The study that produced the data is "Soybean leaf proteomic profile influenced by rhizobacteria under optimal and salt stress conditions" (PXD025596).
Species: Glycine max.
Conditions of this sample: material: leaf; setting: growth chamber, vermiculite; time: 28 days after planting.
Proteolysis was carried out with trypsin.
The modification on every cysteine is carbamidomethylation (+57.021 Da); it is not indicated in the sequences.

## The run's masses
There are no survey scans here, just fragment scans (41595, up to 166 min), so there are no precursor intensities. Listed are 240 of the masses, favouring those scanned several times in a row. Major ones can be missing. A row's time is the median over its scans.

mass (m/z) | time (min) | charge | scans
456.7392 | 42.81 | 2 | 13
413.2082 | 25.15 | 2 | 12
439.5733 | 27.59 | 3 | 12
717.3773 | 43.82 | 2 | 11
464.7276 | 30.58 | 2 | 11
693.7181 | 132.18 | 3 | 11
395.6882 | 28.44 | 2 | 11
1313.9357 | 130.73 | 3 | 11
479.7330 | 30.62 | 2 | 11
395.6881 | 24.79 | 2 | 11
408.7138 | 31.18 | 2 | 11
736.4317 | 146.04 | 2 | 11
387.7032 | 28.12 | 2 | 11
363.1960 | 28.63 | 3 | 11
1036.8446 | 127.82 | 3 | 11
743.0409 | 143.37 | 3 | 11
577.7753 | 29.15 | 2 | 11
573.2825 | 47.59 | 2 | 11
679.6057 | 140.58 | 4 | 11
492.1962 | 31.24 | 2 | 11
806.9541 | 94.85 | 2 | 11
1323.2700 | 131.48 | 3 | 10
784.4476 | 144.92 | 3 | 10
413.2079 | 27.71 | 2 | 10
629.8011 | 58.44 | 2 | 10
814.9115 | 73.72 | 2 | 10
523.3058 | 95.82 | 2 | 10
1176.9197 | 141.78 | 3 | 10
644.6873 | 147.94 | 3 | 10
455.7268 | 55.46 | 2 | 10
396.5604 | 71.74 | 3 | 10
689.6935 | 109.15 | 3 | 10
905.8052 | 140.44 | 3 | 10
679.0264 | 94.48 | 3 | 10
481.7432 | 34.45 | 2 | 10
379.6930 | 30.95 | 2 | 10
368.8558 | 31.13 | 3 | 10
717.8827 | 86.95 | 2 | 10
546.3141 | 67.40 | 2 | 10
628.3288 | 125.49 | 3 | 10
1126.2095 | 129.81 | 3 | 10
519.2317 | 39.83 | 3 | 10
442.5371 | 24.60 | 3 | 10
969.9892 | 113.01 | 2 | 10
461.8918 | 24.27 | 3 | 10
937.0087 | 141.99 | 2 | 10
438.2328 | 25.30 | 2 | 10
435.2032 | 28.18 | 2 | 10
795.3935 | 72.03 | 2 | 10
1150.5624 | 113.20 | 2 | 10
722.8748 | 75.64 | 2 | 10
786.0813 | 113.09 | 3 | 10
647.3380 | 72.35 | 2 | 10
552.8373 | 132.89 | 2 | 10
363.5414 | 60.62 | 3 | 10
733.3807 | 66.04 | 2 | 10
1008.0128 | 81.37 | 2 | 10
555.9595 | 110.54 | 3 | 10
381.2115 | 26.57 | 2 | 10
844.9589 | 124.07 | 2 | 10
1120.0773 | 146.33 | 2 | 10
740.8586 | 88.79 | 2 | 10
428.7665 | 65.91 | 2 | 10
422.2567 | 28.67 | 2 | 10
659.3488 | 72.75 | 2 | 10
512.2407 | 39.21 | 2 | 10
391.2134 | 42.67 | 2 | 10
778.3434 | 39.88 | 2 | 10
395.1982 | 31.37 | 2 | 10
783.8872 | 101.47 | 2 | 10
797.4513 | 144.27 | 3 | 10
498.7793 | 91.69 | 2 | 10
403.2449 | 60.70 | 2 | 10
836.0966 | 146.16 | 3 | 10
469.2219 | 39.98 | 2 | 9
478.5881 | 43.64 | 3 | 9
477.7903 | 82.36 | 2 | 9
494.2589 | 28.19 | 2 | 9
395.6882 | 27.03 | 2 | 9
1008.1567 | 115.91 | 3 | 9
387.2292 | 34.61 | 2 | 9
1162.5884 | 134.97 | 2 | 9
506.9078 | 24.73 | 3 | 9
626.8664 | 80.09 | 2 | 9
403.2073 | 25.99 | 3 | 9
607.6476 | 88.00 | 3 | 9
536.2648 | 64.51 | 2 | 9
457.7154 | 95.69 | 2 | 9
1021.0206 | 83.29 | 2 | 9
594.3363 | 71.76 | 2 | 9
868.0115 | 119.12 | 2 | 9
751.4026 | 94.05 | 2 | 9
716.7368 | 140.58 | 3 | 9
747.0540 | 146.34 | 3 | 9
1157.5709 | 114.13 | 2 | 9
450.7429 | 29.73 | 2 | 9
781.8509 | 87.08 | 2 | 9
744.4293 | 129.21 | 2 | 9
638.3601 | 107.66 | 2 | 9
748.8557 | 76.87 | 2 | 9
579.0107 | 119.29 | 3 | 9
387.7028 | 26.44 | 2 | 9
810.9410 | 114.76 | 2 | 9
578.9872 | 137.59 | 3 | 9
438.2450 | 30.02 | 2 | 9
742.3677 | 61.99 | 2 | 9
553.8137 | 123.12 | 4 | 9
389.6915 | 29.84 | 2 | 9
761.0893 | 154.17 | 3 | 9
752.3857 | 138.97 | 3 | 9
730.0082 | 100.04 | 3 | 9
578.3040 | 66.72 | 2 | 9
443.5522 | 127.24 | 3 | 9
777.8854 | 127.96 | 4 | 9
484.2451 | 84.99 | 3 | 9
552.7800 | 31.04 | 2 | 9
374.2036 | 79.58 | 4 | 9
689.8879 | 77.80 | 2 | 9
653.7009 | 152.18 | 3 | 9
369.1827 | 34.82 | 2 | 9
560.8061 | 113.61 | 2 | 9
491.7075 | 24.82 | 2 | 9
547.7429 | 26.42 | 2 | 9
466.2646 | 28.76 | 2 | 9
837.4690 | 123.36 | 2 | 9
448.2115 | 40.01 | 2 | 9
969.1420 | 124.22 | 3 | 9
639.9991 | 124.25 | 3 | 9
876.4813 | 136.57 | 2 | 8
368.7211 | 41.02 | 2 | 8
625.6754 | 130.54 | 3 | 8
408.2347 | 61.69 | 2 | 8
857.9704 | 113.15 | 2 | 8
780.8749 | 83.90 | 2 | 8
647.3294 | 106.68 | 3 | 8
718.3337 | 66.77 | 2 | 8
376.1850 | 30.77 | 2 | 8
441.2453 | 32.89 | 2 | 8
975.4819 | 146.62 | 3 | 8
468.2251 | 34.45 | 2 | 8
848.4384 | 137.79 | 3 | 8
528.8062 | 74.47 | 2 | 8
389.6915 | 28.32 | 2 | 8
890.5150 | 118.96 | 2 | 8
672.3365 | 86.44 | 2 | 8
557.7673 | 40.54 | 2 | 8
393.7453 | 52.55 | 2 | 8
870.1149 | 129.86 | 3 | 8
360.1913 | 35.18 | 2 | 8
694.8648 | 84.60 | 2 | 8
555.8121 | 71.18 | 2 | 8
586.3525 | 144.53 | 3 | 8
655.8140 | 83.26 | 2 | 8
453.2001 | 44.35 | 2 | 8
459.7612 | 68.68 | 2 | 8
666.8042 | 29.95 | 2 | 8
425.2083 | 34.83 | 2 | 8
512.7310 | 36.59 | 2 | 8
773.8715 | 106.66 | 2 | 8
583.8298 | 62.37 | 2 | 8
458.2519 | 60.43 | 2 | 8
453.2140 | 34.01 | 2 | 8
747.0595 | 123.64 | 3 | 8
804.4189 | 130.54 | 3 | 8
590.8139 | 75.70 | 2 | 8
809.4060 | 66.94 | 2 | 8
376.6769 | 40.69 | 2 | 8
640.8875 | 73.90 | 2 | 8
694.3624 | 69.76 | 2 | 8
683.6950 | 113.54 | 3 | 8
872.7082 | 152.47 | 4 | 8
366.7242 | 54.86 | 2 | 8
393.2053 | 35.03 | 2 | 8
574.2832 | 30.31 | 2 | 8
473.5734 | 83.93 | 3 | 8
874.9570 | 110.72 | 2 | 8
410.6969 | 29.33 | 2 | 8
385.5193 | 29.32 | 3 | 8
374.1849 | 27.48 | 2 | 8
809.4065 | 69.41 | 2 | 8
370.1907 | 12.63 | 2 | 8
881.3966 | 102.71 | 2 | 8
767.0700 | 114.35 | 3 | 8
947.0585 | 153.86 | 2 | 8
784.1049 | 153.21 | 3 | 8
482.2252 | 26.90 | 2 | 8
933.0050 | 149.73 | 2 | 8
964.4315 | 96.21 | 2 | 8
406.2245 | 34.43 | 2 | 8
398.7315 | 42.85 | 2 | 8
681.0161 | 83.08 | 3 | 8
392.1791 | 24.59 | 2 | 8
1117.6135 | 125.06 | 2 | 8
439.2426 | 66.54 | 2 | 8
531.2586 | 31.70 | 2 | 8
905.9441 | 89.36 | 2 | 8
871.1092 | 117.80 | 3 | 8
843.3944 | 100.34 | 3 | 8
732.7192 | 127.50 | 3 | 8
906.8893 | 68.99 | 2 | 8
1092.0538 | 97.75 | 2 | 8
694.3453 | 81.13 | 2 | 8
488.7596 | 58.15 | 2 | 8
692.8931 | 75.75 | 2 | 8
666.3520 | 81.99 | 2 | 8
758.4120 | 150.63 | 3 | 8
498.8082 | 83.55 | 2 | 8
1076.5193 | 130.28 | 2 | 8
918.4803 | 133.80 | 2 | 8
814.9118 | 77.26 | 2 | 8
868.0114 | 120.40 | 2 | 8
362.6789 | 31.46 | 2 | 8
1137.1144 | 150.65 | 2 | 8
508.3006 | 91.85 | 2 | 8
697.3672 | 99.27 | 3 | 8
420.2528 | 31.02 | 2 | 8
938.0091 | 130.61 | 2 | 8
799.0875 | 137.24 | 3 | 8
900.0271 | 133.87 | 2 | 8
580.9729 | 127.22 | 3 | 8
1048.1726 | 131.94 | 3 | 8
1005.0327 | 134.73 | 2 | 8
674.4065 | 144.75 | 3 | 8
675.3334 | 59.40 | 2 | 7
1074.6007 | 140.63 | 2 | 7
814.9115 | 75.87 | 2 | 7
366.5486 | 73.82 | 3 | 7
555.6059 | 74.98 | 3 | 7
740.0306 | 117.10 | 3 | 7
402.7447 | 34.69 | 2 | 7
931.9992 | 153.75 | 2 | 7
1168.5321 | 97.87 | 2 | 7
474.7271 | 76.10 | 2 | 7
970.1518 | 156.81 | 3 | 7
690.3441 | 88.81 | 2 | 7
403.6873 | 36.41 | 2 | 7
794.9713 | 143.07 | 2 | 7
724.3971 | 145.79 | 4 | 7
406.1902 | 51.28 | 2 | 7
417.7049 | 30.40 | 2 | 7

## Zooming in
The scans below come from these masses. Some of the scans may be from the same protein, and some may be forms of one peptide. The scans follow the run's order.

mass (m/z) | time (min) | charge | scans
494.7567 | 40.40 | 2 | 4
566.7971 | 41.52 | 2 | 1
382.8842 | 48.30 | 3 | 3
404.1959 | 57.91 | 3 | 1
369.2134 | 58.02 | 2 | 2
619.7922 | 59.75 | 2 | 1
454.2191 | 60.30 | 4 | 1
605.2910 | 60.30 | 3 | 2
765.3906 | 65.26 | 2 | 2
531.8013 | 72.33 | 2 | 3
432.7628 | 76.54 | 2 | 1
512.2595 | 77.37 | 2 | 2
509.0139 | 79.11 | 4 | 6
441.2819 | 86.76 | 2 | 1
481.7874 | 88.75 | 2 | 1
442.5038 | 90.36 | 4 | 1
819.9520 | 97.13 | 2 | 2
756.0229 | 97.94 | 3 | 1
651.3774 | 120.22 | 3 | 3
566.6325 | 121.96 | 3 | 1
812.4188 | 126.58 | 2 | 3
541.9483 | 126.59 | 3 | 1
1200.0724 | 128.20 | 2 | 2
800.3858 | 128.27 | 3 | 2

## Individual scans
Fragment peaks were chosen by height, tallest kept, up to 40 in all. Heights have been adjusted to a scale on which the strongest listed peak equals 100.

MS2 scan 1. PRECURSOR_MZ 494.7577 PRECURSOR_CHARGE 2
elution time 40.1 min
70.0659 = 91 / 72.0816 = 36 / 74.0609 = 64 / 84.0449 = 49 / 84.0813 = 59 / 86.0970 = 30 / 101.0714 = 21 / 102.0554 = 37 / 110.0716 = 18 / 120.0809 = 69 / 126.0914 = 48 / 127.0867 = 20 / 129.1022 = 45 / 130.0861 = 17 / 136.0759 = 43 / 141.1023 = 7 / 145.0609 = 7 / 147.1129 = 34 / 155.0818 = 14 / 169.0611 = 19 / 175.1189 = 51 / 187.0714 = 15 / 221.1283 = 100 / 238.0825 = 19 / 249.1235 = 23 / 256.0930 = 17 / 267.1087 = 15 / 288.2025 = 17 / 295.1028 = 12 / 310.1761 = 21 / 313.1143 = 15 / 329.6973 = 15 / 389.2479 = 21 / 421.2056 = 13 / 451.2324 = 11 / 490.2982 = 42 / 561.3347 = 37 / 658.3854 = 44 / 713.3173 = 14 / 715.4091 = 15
Matched peaks:
- 175.1189: y1
- 288.2025: y2
- 389.2479: y3
- 490.2982: y4
- 561.3347: y5
- 658.3854: y6
- 329.6973: y6++
- 715.4091: y7
- 187.0714: b2
- 169.0611: b2-H2O
- 256.0930: b3-H2O
- 313.1143: b4-H2O
- 102.0554: a1
- 70.0659: Imm-P
- 74.0609: Imm-T
- 84.0449: Imm-E-H2O
- 86.0970: Imm-L/I
Hits:
#1 EGSGPATTIR: almost certain

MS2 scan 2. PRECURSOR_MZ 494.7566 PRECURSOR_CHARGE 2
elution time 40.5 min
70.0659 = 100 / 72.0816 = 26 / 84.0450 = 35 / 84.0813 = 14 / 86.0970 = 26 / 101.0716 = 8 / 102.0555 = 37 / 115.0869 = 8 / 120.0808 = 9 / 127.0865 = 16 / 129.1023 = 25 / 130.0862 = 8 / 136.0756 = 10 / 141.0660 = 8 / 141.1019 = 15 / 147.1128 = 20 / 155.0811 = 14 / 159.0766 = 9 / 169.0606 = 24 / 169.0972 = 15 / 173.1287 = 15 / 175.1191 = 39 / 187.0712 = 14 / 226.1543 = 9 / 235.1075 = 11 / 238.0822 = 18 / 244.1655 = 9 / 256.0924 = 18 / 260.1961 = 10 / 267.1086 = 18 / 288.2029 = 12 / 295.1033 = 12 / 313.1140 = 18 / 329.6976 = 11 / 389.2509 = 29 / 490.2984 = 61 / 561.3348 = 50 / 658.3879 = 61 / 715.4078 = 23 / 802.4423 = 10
Same precursor as scan 1 and at about the same time. Recurring here: scan 1's y1, y2, y3, y4, y5, y6, y6++ and y7.
Matched peaks:
- 175.1191: y1
- 288.2029: y2
- 389.2509: y3
- 490.2984: y4
- 561.3348: y5
- 658.3879: y6
- 329.6976: y6++
- 715.4078: y7
- 802.4423: y8
- 187.0712: b2
- 169.0606: b2-H2O
- 256.0924: b3-H2O
- 313.1140: b4-H2O
- 102.0555: a1
- 159.0766: a2
- 127.0865: int GP-CO
- 141.1019: int PA-CO
- 155.0811: int GP
- 169.0972: int PA
- 70.0659: Imm-P
- 84.0450: Imm-E-H2O
- 86.0970: Imm-L/I
Hits:
#1 EGSGPATTIR: almost certain

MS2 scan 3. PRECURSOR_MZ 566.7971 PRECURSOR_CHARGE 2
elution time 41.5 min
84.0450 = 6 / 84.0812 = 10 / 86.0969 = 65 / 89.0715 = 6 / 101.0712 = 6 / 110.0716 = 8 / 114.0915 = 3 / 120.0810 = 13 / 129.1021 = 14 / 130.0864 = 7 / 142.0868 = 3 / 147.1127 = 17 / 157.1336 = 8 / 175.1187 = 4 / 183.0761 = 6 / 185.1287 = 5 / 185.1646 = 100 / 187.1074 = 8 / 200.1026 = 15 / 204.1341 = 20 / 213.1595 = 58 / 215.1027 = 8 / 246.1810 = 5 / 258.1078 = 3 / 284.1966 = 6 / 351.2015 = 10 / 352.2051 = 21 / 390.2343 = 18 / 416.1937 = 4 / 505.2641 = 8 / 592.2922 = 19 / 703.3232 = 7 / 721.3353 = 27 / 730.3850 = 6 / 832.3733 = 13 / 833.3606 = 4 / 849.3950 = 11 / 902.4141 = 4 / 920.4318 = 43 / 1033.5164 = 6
Matched peaks:
- 147.1127: y1
- 246.1810: y2
- 390.2343: y4
- 505.2641: y5
- 592.2922: y6
- 721.3353: y7
- 849.3950: y8
- 920.4318: y9
- 1033.5164: y10
- 213.1595: b2
- 284.1966: b3
- 129.1021: y1-H2O
- 130.0864: y1-NH3
- 703.3232: y7-H2O
- 832.3733: y8-NH3
- 416.1937: y8-H2O++
- 902.4141: y9-H2O
- 185.1646: a2
- 157.1336: int LA-CO
- 185.1287: int LA
- 187.1074: int SV
- 200.1026: int AQ
- 258.1078: int QE
- 84.0450: Imm-E-H2O
- 84.0812: Imm-K-NH3
- 86.0969: Imm-L/I
- 101.0712: Imm-Q
Hits:
#1 VLAQESDGSVK: almost certain

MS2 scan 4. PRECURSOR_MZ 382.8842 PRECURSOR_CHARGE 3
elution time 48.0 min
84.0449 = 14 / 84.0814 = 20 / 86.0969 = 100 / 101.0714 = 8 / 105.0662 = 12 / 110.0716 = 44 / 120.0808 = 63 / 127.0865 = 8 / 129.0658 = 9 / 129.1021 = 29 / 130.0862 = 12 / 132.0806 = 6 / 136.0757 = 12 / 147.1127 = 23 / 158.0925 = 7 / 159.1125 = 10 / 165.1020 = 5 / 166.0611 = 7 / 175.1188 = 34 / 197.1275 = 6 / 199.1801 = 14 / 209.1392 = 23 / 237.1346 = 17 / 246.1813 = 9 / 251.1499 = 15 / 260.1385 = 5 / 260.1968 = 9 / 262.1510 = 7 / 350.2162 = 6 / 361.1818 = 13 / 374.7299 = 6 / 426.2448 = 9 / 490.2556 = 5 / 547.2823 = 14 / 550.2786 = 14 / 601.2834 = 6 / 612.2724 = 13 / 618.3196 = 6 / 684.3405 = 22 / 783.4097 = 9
Matched peaks:
- 175.1188: y1
- 361.1818: y3
- 547.2823: y5
- 684.3405: y6
- 783.4097: y7
- 158.0925: y1-NH3
- 199.1801: a2
- 350.2162: int LHV
- 86.0969: Imm-L/I
- 110.0716: Imm-H
Hits:
#1 LLHVHSVADR: almost certain

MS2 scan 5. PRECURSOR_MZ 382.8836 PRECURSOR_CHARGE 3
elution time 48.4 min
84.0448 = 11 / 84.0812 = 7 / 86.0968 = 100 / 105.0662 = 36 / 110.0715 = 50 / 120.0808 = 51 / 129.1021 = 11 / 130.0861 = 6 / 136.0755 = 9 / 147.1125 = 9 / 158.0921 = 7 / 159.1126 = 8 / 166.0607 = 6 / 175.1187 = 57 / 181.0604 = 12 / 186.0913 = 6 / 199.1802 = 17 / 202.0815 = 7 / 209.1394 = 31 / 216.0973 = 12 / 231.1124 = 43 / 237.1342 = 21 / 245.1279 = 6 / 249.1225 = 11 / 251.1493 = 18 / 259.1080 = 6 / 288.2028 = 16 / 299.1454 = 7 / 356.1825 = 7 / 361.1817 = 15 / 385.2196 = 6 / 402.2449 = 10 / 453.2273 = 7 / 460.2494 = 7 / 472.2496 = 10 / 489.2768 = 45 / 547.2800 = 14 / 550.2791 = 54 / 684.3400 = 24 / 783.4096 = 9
The same precursor as scan 4 and at about the same time. The peaks in common include that scan's y1, y3, y5, y6 and y7.
Matched peaks:
- 175.1187: y1
- 361.1817: y3
- 460.2494: y4
- 547.2800: y5
- 684.3400: y6
- 783.4096: y7
- 158.0921: y1-NH3
- 199.1802: a2
- 86.0968: Imm-L/I
- 110.0715: Imm-H
Hits:
#1 LLHVHSVADR: almost certain

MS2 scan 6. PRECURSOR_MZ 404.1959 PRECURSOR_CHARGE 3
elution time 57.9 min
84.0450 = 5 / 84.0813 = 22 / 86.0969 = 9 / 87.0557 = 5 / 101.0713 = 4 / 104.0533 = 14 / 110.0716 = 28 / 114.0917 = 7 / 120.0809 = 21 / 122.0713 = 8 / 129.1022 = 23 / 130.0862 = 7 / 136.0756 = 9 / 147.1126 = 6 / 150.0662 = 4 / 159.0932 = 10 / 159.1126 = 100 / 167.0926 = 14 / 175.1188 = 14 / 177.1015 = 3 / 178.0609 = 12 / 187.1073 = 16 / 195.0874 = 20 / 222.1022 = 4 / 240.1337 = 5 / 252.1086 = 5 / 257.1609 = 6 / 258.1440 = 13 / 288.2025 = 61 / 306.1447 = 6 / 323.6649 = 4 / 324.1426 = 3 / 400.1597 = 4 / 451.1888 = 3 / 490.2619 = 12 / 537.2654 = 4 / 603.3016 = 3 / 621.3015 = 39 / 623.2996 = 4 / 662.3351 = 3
Matched peaks:
- 147.1126: y1
- 195.0874: b2
- 252.1086: b3
- 537.2654: b5
- 129.1022: y1-H2O
- 130.0862: y1-NH3
- 257.1609: y2-H2O
- 258.1440: y2-NH3
- 167.0926: a2
- 400.1597: int HFD
- 84.0450: Imm-Q-NH3
- 84.0813: Imm-K-NH3
- 101.0713: Imm-Q
- 110.0716: Imm-H
- 120.0809: Imm-F
- 159.0932: Imm-W
Hits:
#1 GHGVWHFDQK: highly likely

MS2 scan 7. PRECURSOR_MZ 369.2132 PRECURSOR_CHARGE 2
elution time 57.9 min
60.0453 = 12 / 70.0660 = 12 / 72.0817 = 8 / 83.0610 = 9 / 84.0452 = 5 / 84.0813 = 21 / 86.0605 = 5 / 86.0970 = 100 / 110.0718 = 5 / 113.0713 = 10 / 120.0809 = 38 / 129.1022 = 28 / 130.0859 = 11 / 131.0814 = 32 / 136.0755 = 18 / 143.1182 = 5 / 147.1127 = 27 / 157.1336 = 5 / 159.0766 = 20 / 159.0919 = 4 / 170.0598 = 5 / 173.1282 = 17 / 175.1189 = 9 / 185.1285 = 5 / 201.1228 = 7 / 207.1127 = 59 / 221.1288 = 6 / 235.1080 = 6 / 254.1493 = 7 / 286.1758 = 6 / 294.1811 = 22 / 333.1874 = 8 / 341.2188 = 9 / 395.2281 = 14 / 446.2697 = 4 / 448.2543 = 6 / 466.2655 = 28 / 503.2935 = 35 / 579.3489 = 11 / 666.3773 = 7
Matched peaks:
- 147.1127: y1
- 294.1811: y2
- 395.2281: y3
- 466.2655: y4
- 579.3489: y5
- 666.3773: y6
- 159.0766: b2
- 129.1022: y1-H2O
- 130.0859: y1-NH3
- 448.2543: y4-H2O
- 254.1493: b3-H2O
- 131.0814: a2
- 157.1336: int LA-CO
- 173.1282: int SL-CO
- 185.1285: int LA
- 201.1228: int SL
- 286.1758: int LAT
- 60.0453: Imm-S
- 84.0813: Imm-K-NH3
- 86.0970: Imm-L/I
- 120.0809: Imm-F
Hits:
#1 ASLATFK: almost certain

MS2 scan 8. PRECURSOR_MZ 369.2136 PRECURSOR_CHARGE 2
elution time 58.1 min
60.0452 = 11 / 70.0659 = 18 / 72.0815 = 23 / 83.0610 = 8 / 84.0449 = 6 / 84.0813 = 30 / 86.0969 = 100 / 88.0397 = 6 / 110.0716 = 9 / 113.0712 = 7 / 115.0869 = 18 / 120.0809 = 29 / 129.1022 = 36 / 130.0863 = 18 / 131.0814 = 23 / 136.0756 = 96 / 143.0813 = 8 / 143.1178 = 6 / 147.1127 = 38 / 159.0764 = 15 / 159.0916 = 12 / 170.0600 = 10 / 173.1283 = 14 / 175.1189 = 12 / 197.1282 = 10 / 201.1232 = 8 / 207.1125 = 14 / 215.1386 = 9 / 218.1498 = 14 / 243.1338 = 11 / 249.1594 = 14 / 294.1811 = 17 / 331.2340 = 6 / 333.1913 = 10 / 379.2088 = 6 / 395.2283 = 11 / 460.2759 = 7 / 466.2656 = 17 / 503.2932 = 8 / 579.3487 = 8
Same precursor as scan 7 and at about the same time. Recurring here: scan 7's b2, y1, y2, y3, y4 and y5.
Matched peaks:
- 147.1127: y1
- 294.1811: y2
- 395.2283: y3
- 466.2656: y4
- 579.3487: y5
- 159.0764: b2
- 129.1022: y1-H2O
- 130.0863: y1-NH3
- 131.0814: a2
- 60.0452: Imm-S
- 84.0813: Imm-K-NH3
- 86.0969: Imm-L/I
- 120.0809: Imm-F
Hits:
#1 ASLATFK: almost certain

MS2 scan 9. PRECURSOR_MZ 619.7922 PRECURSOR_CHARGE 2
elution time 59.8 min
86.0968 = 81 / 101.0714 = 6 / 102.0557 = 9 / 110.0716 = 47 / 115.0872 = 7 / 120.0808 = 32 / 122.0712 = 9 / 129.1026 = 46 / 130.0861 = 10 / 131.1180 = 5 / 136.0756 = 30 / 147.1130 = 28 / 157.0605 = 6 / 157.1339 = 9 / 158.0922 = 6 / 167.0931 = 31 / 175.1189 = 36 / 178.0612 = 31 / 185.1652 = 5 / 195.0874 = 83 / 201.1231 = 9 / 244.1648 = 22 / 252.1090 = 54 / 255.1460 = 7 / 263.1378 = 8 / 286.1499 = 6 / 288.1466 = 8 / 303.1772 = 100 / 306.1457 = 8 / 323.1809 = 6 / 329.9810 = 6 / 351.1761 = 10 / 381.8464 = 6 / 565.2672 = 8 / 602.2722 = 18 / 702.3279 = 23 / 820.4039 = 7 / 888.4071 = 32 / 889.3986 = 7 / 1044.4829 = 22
Matched peaks:
- 175.1189: y1
- 303.1772: y2
- 565.2672: y4
- 702.3279: y5
- 888.4071: y6
- 1044.4829: y8
- 195.0874: b2
- 252.1090: b3
- 351.1761: b4
- 158.0922: y1-NH3
- 286.1499: y2-NH3
- 167.0931: a2
- 323.1809: a4
- 101.0714: Imm-Q
- 110.0716: Imm-H
- 120.0808: Imm-F
Hits:
#1 GHGVWHFDQR: almost certain

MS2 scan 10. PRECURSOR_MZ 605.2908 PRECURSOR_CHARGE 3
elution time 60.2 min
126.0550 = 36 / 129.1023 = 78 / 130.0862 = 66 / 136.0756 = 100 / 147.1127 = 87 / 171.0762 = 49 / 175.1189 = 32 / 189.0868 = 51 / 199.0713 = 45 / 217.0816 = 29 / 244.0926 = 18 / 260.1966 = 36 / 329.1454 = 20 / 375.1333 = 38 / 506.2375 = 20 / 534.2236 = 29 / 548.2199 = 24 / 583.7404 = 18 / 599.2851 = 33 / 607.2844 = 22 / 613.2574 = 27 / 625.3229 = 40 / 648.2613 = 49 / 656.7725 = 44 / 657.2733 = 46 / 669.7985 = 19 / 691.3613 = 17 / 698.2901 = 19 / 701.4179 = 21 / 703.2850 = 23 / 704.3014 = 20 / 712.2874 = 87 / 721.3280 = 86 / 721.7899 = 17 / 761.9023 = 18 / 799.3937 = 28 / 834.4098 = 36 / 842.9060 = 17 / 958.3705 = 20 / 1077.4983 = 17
Matched peaks:
- 147.1127: y1
- 260.1966: y2
- 701.4179: y6
- 691.3613: y11++
- 799.3937: y13++
- 842.9060: y14++
- 217.0816: b2
- 129.1023: y1-H2O
- 130.0862: y1-NH3
- 199.0713: b2-H2O
- 958.3705: b8-H2O
- 548.2199: b9-H2O++
- 583.7404: b10-H2O++
- 648.2613: b11-H2O++
- 712.2874: b12-H2O++
- 189.0868: a2
- 599.2851: prec-H2O+++
- 329.1454: int AEQ
Hits:
#1 ESSEEEREHAEQLIK: almost certain

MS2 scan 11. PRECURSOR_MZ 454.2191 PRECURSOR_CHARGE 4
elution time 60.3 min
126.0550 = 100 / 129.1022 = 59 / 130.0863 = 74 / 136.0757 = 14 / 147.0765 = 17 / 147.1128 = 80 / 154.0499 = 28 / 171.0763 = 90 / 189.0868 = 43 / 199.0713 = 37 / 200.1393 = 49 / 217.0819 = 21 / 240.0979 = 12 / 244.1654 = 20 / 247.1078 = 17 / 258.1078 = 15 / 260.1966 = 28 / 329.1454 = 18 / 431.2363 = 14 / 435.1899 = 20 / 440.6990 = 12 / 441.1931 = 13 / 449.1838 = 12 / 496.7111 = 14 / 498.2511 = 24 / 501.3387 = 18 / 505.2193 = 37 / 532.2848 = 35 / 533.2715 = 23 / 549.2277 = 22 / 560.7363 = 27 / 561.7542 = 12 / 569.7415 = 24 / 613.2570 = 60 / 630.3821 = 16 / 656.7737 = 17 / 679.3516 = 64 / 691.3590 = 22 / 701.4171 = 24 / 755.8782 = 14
The same neutral mass as scan 10, at another charge and at about the same time. Shared peaks include scan 10's b2, y1, y2, y6 and y11++.
Matched peaks:
- 147.1128: y1
- 260.1966: y2
- 501.3387: y4
- 630.3821: y5
- 701.4171: y6
- 691.3590: y11++
- 755.8782: y12++
- 217.0819: b2
- 129.1022: y1-H2O
- 130.0863: y1-NH3
- 199.0713: b2-H2O
- 189.0868: a2
- 329.1454: int AEQ
Hits:
#1 ESSEEEREHAEQLIK: almost certain

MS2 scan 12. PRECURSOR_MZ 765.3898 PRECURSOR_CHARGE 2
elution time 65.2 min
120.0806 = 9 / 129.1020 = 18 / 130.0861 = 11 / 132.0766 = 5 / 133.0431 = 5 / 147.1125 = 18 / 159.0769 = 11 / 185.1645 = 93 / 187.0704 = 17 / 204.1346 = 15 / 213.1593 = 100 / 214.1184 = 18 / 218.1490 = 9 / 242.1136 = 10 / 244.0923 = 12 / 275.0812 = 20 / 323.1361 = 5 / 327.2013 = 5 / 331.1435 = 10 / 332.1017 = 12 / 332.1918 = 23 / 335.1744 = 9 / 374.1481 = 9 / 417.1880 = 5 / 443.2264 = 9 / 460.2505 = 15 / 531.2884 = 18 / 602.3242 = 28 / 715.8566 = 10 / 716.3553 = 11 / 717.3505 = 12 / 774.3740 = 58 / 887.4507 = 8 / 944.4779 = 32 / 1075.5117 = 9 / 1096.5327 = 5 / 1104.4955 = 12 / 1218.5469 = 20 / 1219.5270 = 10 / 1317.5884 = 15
Matched peaks:
- 147.1125: y1
- 218.1490: y2
- 332.1918: y3
- 460.2505: y4
- 531.2884: y5
- 602.3242: y6
- 717.3505: y7
- 774.3740: y8
- 887.4507: y9
- 944.4779: y10
- 1218.5469: y12
- 213.1593: b2
- 129.1020: y1-H2O
- 130.0861: y1-NH3
- 443.2264: y4-NH3
- 185.1645: a2
- 159.0769: int DA-CO
- 187.0704: int DA
- 214.1184: int VN
- 244.0923: int GDA
- 275.0812: int NC
- 331.1435: int CGI
- 332.1017: int NCG
- 374.1481: int VNC
- 133.0431: Imm-C(cam)
Hits:
#1 IVVNCGIGDAAQNAK: almost certain

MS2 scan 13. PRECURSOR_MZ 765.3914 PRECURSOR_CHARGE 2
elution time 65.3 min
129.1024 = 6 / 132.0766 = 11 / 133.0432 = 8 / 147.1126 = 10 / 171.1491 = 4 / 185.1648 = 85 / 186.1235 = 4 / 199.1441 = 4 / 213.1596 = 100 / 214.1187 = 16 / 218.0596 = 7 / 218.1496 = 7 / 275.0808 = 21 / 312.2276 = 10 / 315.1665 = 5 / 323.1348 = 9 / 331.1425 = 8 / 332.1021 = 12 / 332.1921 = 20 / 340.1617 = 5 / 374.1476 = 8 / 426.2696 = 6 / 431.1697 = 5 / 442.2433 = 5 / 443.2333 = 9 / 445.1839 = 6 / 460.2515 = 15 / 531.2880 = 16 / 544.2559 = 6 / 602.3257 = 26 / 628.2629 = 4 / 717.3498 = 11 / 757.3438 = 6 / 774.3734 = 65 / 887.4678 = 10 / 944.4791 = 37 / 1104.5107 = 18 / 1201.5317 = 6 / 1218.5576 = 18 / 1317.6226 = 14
Same precursor as scan 12 and at about the same time. The peaks in common include that scan's y3, y4, y5, y6, y7, y8, y10 and y12.
Matched peaks:
- 147.1126: y1
- 218.1496: y2
- 332.1921: y3
- 460.2515: y4
- 531.2880: y5
- 602.3257: y6
- 717.3498: y7
- 774.3734: y8
- 944.4791: y10
- 1104.5107: y11
- 1218.5576: y12
- 1317.6226: y13
- 213.1596: b2
- 312.2276: b3
- 426.2696: b4
- 129.1024: y1-H2O
- 315.1665: y3-NH3
- 442.2433: y4-H2O
- 757.3438: y8-NH3
- 1201.5317: y12-NH3
- 185.1648: a2
- 171.1491: int VV-CO
- 186.1235: int VN-CO
- 199.1441: int VV
- 214.1187: int VN
- 218.0596: int CG
- 275.0808: int NC
- 331.1425: int CGI
- 332.1021: int NCG
- 374.1476: int VNC
- 431.1697: int VNCG
- 445.1839: int NCGI
- 133.0432: Imm-C(cam)
Hits:
#1 IVVNCGIGDAAQNAK: almost certain

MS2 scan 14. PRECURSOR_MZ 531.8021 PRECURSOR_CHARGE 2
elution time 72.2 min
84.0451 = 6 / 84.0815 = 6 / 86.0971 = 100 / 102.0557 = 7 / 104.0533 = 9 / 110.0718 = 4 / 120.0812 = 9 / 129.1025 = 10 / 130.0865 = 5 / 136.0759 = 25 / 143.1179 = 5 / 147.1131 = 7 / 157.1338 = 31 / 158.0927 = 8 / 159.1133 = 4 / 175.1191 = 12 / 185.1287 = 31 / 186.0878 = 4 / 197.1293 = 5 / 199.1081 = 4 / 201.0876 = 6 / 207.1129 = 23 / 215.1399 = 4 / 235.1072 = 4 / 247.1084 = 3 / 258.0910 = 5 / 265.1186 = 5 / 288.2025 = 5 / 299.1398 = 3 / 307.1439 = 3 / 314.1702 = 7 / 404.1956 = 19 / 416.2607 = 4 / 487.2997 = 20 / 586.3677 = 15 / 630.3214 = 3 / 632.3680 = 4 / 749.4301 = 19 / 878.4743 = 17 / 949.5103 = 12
Matched peaks:
- 175.1191: y1
- 288.2025: y2
- 416.2607: y3
- 487.2997: y4
- 586.3677: y5
- 749.4301: y6
- 878.4743: y7
- 949.5103: y8
- 185.1287: b2
- 314.1702: b3
- 158.0927: y1-NH3
- 157.1338: a2
- 201.0876: int AE
- 84.0451: Imm-E-H2O
- 86.0971: Imm-L/I
- 102.0557: Imm-E
- 136.0759: Imm-Y
Hits:
#1 IAEYVAQLR: almost certain

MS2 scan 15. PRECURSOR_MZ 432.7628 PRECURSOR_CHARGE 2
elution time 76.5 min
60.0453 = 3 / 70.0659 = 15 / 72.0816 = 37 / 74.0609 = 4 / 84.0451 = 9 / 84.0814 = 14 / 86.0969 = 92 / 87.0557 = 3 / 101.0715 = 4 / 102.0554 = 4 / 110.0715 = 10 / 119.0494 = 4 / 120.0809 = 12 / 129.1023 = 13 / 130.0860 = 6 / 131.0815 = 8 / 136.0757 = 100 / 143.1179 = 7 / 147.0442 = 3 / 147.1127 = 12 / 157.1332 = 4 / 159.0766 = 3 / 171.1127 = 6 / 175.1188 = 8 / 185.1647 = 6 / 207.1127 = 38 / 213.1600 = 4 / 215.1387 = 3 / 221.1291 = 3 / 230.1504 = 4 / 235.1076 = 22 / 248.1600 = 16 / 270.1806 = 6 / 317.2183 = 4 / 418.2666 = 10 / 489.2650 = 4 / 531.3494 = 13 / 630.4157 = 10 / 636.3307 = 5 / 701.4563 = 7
Matched peaks:
- 147.1127: y1
- 248.1600: y2
- 418.2666: y4
- 531.3494: y5
- 630.4157: y6
- 701.4563: y7
- 235.1076: b2
- 129.1023: y1-H2O
- 130.0860: y1-NH3
- 230.1504: y2-H2O
- 207.1127: a2
- 143.1179: int AV-CO
- 171.1127: int AV
- 185.1647: int VL-CO
- 213.1600: int VL
- 215.1387: int LT
- 270.1806: int VLG
- 72.0816: Imm-V
- 74.0609: Imm-T
- 84.0814: Imm-K-NH3
- 86.0969: Imm-L/I
- 136.0757: Imm-Y
Hits:
#1 YAVLGLTK: almost certain

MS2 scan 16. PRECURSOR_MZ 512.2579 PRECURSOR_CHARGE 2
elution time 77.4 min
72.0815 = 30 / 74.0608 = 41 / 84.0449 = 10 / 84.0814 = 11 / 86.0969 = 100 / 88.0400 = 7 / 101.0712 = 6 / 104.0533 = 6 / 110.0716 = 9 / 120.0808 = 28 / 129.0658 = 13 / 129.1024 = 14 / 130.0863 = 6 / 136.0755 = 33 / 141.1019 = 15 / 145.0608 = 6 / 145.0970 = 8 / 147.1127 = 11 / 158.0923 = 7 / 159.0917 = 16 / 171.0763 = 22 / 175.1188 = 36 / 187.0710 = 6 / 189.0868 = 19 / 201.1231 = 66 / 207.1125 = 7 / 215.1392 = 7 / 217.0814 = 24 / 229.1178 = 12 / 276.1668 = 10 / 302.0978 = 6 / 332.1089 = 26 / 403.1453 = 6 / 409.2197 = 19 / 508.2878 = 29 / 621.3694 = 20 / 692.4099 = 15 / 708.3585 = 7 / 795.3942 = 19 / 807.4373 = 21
Matched peaks:
- 175.1188: y1
- 409.2197: y3
- 508.2878: y4
- 621.3694: y5
- 692.4099: y6
- 807.4373: y7
- 217.0814: b2
- 332.1089: b3
- 403.1453: b4
- 158.0923: y1-NH3
- 74.0608: a1
- 189.0868: a2
- 187.0710: int DA
- 302.0978: int DDA
- 72.0815: Imm-V
- 86.0969: Imm-L/I
- 88.0400: Imm-D
- 120.0808: Imm-F
Hits:
#1 TDDALVSFR: almost certain

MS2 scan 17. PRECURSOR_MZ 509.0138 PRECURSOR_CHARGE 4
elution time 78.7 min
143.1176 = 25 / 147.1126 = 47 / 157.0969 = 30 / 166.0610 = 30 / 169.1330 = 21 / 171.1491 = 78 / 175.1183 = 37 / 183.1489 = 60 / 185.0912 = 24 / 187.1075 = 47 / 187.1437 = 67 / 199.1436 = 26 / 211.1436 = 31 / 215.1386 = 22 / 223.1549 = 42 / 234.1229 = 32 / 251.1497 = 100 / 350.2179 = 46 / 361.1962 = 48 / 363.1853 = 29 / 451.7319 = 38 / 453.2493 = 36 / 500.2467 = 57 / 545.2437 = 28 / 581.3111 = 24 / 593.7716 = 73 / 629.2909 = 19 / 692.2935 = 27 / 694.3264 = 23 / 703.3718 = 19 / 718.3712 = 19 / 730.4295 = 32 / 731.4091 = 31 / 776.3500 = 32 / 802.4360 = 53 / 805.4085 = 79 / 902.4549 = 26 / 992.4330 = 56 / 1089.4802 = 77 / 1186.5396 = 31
Matched peaks:
- 147.1126: y1
- 363.1853: y3
- 500.2467: y4
- 629.2909: y5
- 776.3500: y6
- 992.4330: y8
- 1089.4802: y9
- 545.2437: y9++
- 1186.5396: y10
- 593.7716: y10++
- 199.1436: b2
- 171.1491: a2
- 350.2179: int VLH
Hits:
#1 VVLHPITSPPSEFEHSEK: almost certain

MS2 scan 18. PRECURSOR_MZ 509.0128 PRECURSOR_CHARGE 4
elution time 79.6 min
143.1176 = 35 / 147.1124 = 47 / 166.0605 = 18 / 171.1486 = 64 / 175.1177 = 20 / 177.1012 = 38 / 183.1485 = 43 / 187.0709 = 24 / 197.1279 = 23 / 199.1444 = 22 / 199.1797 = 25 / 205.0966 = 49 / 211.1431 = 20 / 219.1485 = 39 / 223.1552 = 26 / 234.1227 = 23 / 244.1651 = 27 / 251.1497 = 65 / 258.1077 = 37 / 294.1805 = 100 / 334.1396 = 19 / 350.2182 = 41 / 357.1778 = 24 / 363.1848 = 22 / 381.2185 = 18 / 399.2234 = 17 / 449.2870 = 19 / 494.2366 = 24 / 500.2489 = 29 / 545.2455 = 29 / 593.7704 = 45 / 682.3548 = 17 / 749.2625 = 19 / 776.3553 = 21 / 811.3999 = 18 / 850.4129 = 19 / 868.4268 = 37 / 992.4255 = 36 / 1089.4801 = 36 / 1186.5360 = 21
Same precursor as scan 17. Shared peaks include scan 17's y3, y4, y6, y8, y9, y9++, y10 and y10++.
Matched peaks:
- 147.1124: y1
- 363.1848: y3
- 500.2489: y4
- 776.3553: y6
- 992.4255: y8
- 1089.4801: y9
- 545.2455: y9++
- 1186.5360: y10
- 593.7704: y10++
- 199.1444: b2
- 449.2870: b4
- 171.1486: a2
- 350.2182: int VLH
- 399.2234: int PITS
Hits:
#1 VVLHPITSPPSEFEHSEK: almost certain

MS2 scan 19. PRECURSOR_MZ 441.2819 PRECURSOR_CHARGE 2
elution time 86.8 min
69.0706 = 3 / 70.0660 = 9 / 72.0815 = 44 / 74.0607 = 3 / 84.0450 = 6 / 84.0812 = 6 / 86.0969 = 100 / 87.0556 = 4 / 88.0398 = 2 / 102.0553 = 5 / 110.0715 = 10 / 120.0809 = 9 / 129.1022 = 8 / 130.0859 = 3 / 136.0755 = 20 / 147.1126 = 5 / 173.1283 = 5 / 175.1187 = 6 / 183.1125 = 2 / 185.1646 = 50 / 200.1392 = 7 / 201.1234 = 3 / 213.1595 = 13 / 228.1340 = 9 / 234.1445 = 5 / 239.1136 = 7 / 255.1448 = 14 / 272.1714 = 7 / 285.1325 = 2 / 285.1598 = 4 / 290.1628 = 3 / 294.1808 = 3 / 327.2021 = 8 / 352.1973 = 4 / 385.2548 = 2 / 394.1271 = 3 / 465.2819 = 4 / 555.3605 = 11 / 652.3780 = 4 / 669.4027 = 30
Matched peaks:
- 175.1187: y1
- 272.1714: y2
- 385.2548: y3
- 555.3605: y5
- 669.4027: y6
- 213.1595: b2
- 327.2021: b3
- 255.1448: y2-NH3
- 652.3780: y6-NH3
- 185.1646: a2
- 200.1392: int IN-CO
- 228.1340: int IN
- 70.0660: Imm-P
- 72.0815: Imm-V
- 86.0969: Imm-L/I
- 87.0556: Imm-N
Hits:
#1 VINLGLPR: almost certain

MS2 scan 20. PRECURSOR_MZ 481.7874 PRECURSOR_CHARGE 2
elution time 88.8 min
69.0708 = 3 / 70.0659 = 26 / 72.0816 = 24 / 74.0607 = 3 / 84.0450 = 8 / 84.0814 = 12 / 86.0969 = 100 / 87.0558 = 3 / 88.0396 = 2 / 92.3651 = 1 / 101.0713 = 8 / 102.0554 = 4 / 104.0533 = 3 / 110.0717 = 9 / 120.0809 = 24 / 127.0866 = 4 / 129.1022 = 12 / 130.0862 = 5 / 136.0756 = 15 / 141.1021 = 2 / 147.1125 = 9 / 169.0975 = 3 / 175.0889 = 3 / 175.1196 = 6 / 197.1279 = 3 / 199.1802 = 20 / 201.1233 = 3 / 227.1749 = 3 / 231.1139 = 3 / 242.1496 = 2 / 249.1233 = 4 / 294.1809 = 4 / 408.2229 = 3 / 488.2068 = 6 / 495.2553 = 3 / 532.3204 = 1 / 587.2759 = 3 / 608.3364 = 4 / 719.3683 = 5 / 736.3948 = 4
Matched peaks:
- 147.1125: y1
- 294.1809: y2
- 408.2229: y3
- 495.2553: y4
- 608.3364: y5
- 736.3948: y6
- 227.1749: b2
- 129.1022: y1-H2O
- 130.0862: y1-NH3
- 719.3683: y6-NH3
- 199.1802: a2
- 201.1233: int LS
- 242.1496: int LQ
- 84.0450: Imm-Q-NH3
- 84.0814: Imm-K-NH3
- 86.0969: Imm-L/I
- 87.0558: Imm-N
- 101.0713: Imm-Q
- 120.0809: Imm-F
Hits:
#1 ILQLSNFK: about even
#2 ILQISNFK: about even

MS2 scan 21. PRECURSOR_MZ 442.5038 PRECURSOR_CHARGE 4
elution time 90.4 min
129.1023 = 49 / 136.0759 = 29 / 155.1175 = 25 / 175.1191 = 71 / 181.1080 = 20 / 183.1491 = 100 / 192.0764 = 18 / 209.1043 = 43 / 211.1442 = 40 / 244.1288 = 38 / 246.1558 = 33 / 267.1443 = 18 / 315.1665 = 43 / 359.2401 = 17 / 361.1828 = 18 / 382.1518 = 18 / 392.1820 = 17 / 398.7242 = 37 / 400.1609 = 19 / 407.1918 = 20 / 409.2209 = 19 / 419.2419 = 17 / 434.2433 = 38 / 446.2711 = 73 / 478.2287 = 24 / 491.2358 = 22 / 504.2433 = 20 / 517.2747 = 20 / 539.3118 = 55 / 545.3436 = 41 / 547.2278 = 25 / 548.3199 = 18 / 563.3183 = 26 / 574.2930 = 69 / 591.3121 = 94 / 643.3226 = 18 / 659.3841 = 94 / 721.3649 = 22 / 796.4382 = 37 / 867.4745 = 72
Matched peaks:
- 175.1191: y1
- 246.1558: y2
- 359.2401: y3
- 446.2711: y4
- 545.3436: y5
- 659.3841: y6
- 796.4382: y7
- 398.7242: y7++
- 867.4745: y8
- 434.2433: y8++
- 539.3118: y10++
- 244.1288: b2
- 407.1918: b3
- 591.3121: b5
- 563.3183: a5
- 181.1080: int AH-CO
- 183.1491: int PI-CO
- 209.1043: int AH
- 211.1442: int PI
- 392.1820: int DYL
- 419.2419: int PIAH
- 136.0759: Imm-Y
Hits:
#1 KDYLAVPIAHNVSLAR: almost certain

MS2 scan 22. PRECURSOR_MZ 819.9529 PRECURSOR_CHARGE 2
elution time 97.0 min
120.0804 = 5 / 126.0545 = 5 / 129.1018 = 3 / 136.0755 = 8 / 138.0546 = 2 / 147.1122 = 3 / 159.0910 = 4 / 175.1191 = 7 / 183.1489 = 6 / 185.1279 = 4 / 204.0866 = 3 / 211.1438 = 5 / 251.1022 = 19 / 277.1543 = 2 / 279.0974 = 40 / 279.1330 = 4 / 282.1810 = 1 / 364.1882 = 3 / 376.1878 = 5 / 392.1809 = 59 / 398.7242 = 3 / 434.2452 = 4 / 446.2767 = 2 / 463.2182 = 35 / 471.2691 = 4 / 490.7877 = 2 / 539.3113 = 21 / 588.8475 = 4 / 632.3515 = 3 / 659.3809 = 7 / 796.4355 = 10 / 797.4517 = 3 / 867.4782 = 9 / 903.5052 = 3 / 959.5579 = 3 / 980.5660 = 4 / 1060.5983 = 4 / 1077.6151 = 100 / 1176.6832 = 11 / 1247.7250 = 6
Against scan 21, the neutral mass is about 128.09 Da lighter. The peaks in common include scan 21's y1, y4, y6, y7, y7++, y8, y8++ and y10++. Shifted by that mass: scan 21's b3 to 279.0974 (b2 here), b5 to 463.2182 (b4 here).
Matched peaks:
- 175.1191: y1
- 446.2767: y4
- 659.3809: y6
- 796.4355: y7
- 398.7242: y7++
- 867.4782: y8
- 434.2452: y8++
- 980.5660: y9
- 490.7877: y9++
- 1077.6151: y10
- 539.3113: y10++
- 1176.6832: y11
- 588.8475: y11++
- 1247.7250: y12
- 279.0974: b2
- 392.1809: b3
- 463.2182: b4
- 1060.5983: y10-NH3
- 251.1022: a2
- 364.1882: a3
- 183.1489: int PI-CO
- 185.1279: int LA
- 211.1438: int PI
- 277.1543: int YL
- 282.1810: int PIA
- 632.3515: int PIAHNV
- 136.0755: Imm-Y
Hits:
#1 DYLAVPIAHNVSLAR: almost certain

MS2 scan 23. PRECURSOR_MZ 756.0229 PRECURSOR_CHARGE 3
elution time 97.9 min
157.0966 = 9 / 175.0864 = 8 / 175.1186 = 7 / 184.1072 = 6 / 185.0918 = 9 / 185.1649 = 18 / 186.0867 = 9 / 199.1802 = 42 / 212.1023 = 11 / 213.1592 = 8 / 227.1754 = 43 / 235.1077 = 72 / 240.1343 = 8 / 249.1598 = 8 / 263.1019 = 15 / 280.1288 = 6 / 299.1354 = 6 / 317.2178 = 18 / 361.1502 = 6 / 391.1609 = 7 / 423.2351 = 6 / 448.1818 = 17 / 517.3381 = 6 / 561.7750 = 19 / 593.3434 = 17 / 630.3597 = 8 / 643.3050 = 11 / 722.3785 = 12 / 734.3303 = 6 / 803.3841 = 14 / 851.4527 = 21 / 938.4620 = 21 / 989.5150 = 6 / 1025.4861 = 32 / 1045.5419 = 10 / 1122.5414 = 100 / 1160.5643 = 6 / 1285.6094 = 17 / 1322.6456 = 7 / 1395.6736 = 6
Matched peaks:
- 317.2178: y3
- 517.3381: y5
- 851.4527: y8
- 1045.5419: y10
- 1160.5643: y11
- 803.3841: y15++
- 263.1019: b2
- 391.1609: b3
- 448.1818: b4
- 235.1077: a2
- 299.1354: int PNS
Hits:
#1 DFQGVNPNSFDGHGNYSIGIK: highly likely

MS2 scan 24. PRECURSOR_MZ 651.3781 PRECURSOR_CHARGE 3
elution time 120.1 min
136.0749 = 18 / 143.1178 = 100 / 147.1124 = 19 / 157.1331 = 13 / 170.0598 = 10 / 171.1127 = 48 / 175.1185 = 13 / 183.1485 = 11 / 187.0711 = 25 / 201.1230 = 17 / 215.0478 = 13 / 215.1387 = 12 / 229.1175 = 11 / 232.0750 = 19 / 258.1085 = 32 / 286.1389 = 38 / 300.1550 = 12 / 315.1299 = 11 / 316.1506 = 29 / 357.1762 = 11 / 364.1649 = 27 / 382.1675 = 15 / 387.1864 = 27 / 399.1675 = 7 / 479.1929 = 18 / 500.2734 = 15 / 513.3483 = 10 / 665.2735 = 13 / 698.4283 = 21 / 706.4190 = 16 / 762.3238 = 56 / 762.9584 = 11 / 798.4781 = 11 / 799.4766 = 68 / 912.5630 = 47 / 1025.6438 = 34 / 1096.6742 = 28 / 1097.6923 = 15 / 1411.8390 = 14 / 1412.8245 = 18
Matched peaks:
- 147.1124: y1
- 513.3483: y4
- 698.4283: y6
- 799.4766: y7
- 912.5630: y8
- 1025.6438: y9
- 1096.6742: y10
- 706.4190: y13++
- 762.9584: y14++
- 798.4781: y15++
- 171.1127: b2
- 286.1389: b3
- 357.1762: b4
- 143.1178: a2
- 187.0711: int DA
- 201.1230: int IS
- 215.1387: int IT
- 229.1175: int LD
- 258.1085: int DAA
- 300.1550: int LDA
- 316.1506: int ISD
- 387.1864: int AISD
Hits:
#1 GLDAAISDLALITGQRPIK: almost certain

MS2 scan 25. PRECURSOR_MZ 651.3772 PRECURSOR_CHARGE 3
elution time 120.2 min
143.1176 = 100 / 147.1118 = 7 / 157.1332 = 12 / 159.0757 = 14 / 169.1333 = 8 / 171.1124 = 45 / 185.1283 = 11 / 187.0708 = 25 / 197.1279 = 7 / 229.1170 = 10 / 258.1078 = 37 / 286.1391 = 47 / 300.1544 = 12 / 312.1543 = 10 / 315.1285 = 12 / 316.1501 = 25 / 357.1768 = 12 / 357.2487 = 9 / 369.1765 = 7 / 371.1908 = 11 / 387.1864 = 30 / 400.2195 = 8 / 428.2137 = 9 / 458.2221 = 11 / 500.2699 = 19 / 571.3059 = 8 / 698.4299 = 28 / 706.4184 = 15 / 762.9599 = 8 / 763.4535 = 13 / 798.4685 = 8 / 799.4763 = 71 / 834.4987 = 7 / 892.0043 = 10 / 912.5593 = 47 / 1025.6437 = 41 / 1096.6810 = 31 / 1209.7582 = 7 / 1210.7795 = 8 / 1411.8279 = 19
The same precursor as scan 24 and at about the same time. Shared peaks include scan 24's y6, y7, y8, y9, y10, y13++, y14++ and y15++.
Matched peaks:
- 147.1118: y1
- 357.2487: y3
- 698.4299: y6
- 799.4763: y7
- 912.5593: y8
- 1025.6437: y9
- 1096.6810: y10
- 1209.7582: y11
- 1411.8279: y13
- 706.4184: y13++
- 762.9599: y14++
- 798.4685: y15++
- 171.1124: b2
- 286.1391: b3
- 357.1768: b4
- 428.2137: b5
- 143.1176: a2
- 400.2195: a5
- 157.1332: int AI-CO
- 159.0757: int TG
- 185.1283: int AI
- 187.0708: int DA
- 229.1170: int LD
- 258.1078: int DAA
- 300.1544: int LDA
- 316.1501: int ISD
- 371.1908: int LDAA
- 387.1864: int AISD
Hits:
#1 GLDAAISDLALITGQRPIK: almost certain

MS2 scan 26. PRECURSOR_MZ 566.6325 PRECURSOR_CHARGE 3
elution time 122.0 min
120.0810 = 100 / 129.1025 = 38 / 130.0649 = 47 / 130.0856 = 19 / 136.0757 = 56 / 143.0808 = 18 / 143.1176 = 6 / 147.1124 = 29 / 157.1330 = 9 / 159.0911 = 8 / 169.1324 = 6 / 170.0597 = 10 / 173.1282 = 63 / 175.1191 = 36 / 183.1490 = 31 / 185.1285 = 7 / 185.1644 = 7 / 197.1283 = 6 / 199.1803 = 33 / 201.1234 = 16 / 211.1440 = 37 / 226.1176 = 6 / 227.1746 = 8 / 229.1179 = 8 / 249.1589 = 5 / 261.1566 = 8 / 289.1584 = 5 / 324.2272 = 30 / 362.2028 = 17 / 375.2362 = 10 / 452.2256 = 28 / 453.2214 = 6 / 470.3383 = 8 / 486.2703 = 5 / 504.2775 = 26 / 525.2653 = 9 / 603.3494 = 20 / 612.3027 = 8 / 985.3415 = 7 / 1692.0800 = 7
Matched peaks:
- 147.1124: y1
- 261.1566: y2
- 362.2028: y3
- 525.2653: y4
- 612.3027: y5
- 227.1746: b2
- 324.2272: b3
- 129.1025: y1-H2O
- 130.0856: y1-NH3
- 199.1803: a2
- 120.0810: Imm-F
- 136.0757: Imm-Y
Hits:
#1 IIPLLMEEFSYTNK: almost certain

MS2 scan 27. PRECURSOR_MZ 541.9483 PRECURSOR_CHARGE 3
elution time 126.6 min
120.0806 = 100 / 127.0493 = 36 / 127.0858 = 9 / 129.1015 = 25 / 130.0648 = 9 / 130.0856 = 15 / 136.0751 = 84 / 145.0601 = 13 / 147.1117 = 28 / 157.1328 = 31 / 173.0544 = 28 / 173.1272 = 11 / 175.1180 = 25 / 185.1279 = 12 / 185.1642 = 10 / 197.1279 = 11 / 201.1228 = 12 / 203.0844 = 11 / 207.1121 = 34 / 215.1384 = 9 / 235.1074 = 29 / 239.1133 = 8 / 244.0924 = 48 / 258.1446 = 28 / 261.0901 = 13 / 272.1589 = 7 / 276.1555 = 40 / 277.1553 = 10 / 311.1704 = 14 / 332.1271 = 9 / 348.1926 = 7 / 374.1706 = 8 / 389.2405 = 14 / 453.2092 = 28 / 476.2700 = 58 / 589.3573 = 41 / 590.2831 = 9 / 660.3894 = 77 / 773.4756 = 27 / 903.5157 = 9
Matched peaks:
- 147.1117: y1
- 276.1555: y2
- 389.2405: y3
- 476.2700: y4
- 589.3573: y5
- 660.3894: y6
- 773.4756: y7
- 173.0544: b2
- 244.0924: b3
- 129.1015: y1-H2O
- 130.0856: y1-NH3
- 258.1446: y2-H2O
- 145.0601: a2
- 157.1328: int AL-CO
- 173.1272: int LS-CO
- 185.1279: int AL
- 201.1228: int LS
- 203.0844: int AM
- 207.1121: int YA-CO
- 235.1074: int YA
- 261.0901: int ME
- 272.1589: int ALS
- 277.1553: int LY
- 332.1271: int AME
- 348.1926: int ALY
- 374.1706: int MEL
- 136.0751: Imm-Y
Hits:
#1 GDALYAMELALSLEK: almost certain

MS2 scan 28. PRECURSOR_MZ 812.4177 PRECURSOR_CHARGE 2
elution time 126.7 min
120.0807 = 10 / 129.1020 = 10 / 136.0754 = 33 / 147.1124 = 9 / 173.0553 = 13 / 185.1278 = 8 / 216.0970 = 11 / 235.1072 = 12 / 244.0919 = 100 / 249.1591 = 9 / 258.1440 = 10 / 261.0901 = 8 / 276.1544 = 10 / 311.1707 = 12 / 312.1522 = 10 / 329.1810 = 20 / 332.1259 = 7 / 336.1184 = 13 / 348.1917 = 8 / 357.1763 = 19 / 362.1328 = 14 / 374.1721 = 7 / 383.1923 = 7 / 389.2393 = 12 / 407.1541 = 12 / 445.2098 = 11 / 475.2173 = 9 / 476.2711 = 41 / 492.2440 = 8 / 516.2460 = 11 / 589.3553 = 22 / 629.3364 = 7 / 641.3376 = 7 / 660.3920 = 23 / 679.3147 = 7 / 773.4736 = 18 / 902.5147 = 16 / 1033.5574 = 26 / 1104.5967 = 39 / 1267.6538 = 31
Same neutral mass as scan 27, in a different charge state and at about the same time. Shared peaks include scan 27's b3, y1, y2, y3, y4, y5, y6 and y7.
Matched peaks:
- 147.1124: y1
- 276.1544: y2
- 389.2393: y3
- 476.2711: y4
- 589.3553: y5
- 660.3920: y6
- 773.4736: y7
- 902.5147: y8
- 1033.5574: y9
- 1104.5967: y10
- 1267.6538: y11
- 173.0553: b2
- 244.0919: b3
- 357.1763: b4
- 129.1020: y1-H2O
- 258.1440: y2-H2O
- 216.0970: a3
- 329.1810: a4
- 185.1278: int AL
- 235.1072: int YA
- 261.0901: int ME
- 332.1259: int AME
- 348.1917: int ALY
- 374.1721: int MEL
- 445.2098: int AMEL
- 136.0754: Imm-Y
Hits:
#1 GDALYAMELALSLEK: almost certain

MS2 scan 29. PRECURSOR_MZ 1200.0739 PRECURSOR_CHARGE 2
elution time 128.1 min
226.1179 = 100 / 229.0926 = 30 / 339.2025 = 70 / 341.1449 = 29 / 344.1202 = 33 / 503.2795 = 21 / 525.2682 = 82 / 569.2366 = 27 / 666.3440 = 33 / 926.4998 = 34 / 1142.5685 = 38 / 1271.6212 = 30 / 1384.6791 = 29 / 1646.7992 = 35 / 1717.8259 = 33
Matched peaks:
- 503.2795: y4
- 666.3440: y5
- 926.4998: y7
- 1142.5685: y9
- 1271.6212: y10
- 1384.6791: y11
- 1646.7992: y13
- 1717.8259: y14
- 229.0926: b2
- 344.1202: b3
- 569.2366: b5
- 226.1179: int PQ
- 339.2025: int PQL
- 341.1449: int DPQ
- 525.2682: int PQLAD
Hits:
#1 NNDPQLADFIESEFLYEQVK: almost certain

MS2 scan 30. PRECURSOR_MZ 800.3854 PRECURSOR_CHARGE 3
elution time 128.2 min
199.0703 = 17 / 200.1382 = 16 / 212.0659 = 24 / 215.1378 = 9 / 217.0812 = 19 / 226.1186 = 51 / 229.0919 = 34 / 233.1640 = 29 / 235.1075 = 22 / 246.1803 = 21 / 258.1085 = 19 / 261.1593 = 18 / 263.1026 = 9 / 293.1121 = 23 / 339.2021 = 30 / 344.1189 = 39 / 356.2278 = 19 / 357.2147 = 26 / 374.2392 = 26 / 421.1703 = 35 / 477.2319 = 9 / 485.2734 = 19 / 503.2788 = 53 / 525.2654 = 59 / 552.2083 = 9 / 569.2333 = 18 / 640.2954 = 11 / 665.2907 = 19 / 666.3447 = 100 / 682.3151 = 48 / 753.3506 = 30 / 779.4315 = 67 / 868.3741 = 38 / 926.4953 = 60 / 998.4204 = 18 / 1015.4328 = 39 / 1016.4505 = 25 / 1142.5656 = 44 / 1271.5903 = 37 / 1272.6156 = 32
Same neutral mass as scan 29, in a different charge state and at about the same time. Shared peaks include scan 29's b2, b3, b5, y4, y5, y7 and y9.
Matched peaks:
- 246.1803: y2
- 374.2392: y3
- 503.2788: y4
- 666.3447: y5
- 779.4315: y6
- 926.4953: y7
- 1142.5656: y9
- 1271.5903: y10
- 229.0919: b2
- 344.1189: b3
- 569.2333: b5
- 682.3151: b6
- 753.3506: b7
- 868.3741: b8
- 1015.4328: b9
- 356.2278: y3-H2O
- 357.2147: y3-NH3
- 485.2734: y4-H2O
- 212.0659: b2-NH3
- 552.2083: b5-NH3
- 665.2907: b6-NH3
- 998.4204: b9-NH3
- 199.0703: int ES-H2O
- 217.0812: int ES
- 226.1186: int PQ
- 233.1640: int FI-CO
- 235.1075: int DF-CO
- 258.1085: int EQ
- 261.1593: int FI
- 263.1026: int DF
- 293.1121: int YE
- 339.2021: int PQL
- 421.1703: int YEQ
- 477.2319: int FIES
- 525.2654: int PQLAD
Hits:
#1 NNDPQLADFIESEFLYEQVK: almost certain

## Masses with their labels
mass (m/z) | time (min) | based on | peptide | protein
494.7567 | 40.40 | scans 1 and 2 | EGSGPATTIR | Large ribosomal subunit protein uL5c (I1N3U5)
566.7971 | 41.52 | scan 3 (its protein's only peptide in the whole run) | VLAQESDGSVK | FAS1 domain-containing protein (I1NAW5) (rests on one peptide)
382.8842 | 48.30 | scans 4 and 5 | LLHVHSVADR | a variant or close relative of SFERH-2
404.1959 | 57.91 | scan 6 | GHGVWHFDQK | SFERH-2
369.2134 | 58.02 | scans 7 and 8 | ASLATFK | Large ribosomal subunit protein uL5c (I1N3U5)
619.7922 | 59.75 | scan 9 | GHGVWHFDQR | a variant or close relative of SFERH-2
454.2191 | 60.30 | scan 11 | ESSEEEREHAEQLIK | SFERH-2
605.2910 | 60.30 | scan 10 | ESSEEEREHAEQLIK | SFERH-2
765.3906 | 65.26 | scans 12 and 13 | IVVNCGIGDAAQNAK | Large ribosomal subunit protein uL5c (I1N3U5)
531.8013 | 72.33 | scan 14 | IAEYVAQLR | SFERH-2
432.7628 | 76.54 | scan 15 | YAVLGLTK | Xanthoxin dehydrogenase (A0A0R4J4G7)
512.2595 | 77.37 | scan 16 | TDDALVSFR | Xanthoxin dehydrogenase (A0A0R4J4G7)
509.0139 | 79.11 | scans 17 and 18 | VVLHPITSPPSEFEHSEK | SFERH-2
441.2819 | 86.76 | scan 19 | VINLGLPR | Large ribosomal subunit protein uL5c (I1N3U5)
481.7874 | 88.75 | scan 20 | ILQLSNFK (I or L uncertain) | ENTH domain-containing protein (I1MH35)
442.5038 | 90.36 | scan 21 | KDYLAVPIAHNVSLAR | SFERH-2
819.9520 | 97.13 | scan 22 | DYLAVPIAHNVSLAR | SFERH-2
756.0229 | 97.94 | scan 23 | DFQGVNPNSFDGHGNYSIGIK | Large ribosomal subunit protein uL5c (I1N3U5)
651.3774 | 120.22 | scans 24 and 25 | GLDAAISDLALITGQRPIK | Large ribosomal subunit protein uL5c (I1N3U5)
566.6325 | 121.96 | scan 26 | IIPLLMEEFSYTNK | Large ribosomal subunit protein uL5c (I1N3U5)
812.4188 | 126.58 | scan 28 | GDALYAMELALSLEK | SFERH-2
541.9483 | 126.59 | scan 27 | GDALYAMELALSLEK | SFERH-2
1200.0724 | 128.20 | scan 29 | NNDPQLADFIESEFLYEQVK | SFERH-2
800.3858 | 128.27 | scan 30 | NNDPQLADFIESEFLYEQVK | SFERH-2

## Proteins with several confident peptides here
- Scans 1, 2, 7, 8, 12, 13, 19, 23, 24, 25 and 26: 7 peptides of Large ribosomal subunit protein uL5c (LOC100818896, I1N3U5). These scans cover residues 72-85, 94-127, 132-138, 163-170, 173-193 and 239-248 of its 267 residues.
- Scans 4, 5, 6, 9, 10, 11, 14, 17, 18, 21, 22, 27, 28, 29 and 30: 10 peptides of Ferritin (SFERH-2, I1J7H3) or of its close relatives.
- Scans 15 and 16: 2 peptides of Xanthoxin dehydrogenase (LOC100786658, A0A0R4J4G7). These scans cover residues 173-180 and 216-224 of its 280 residues.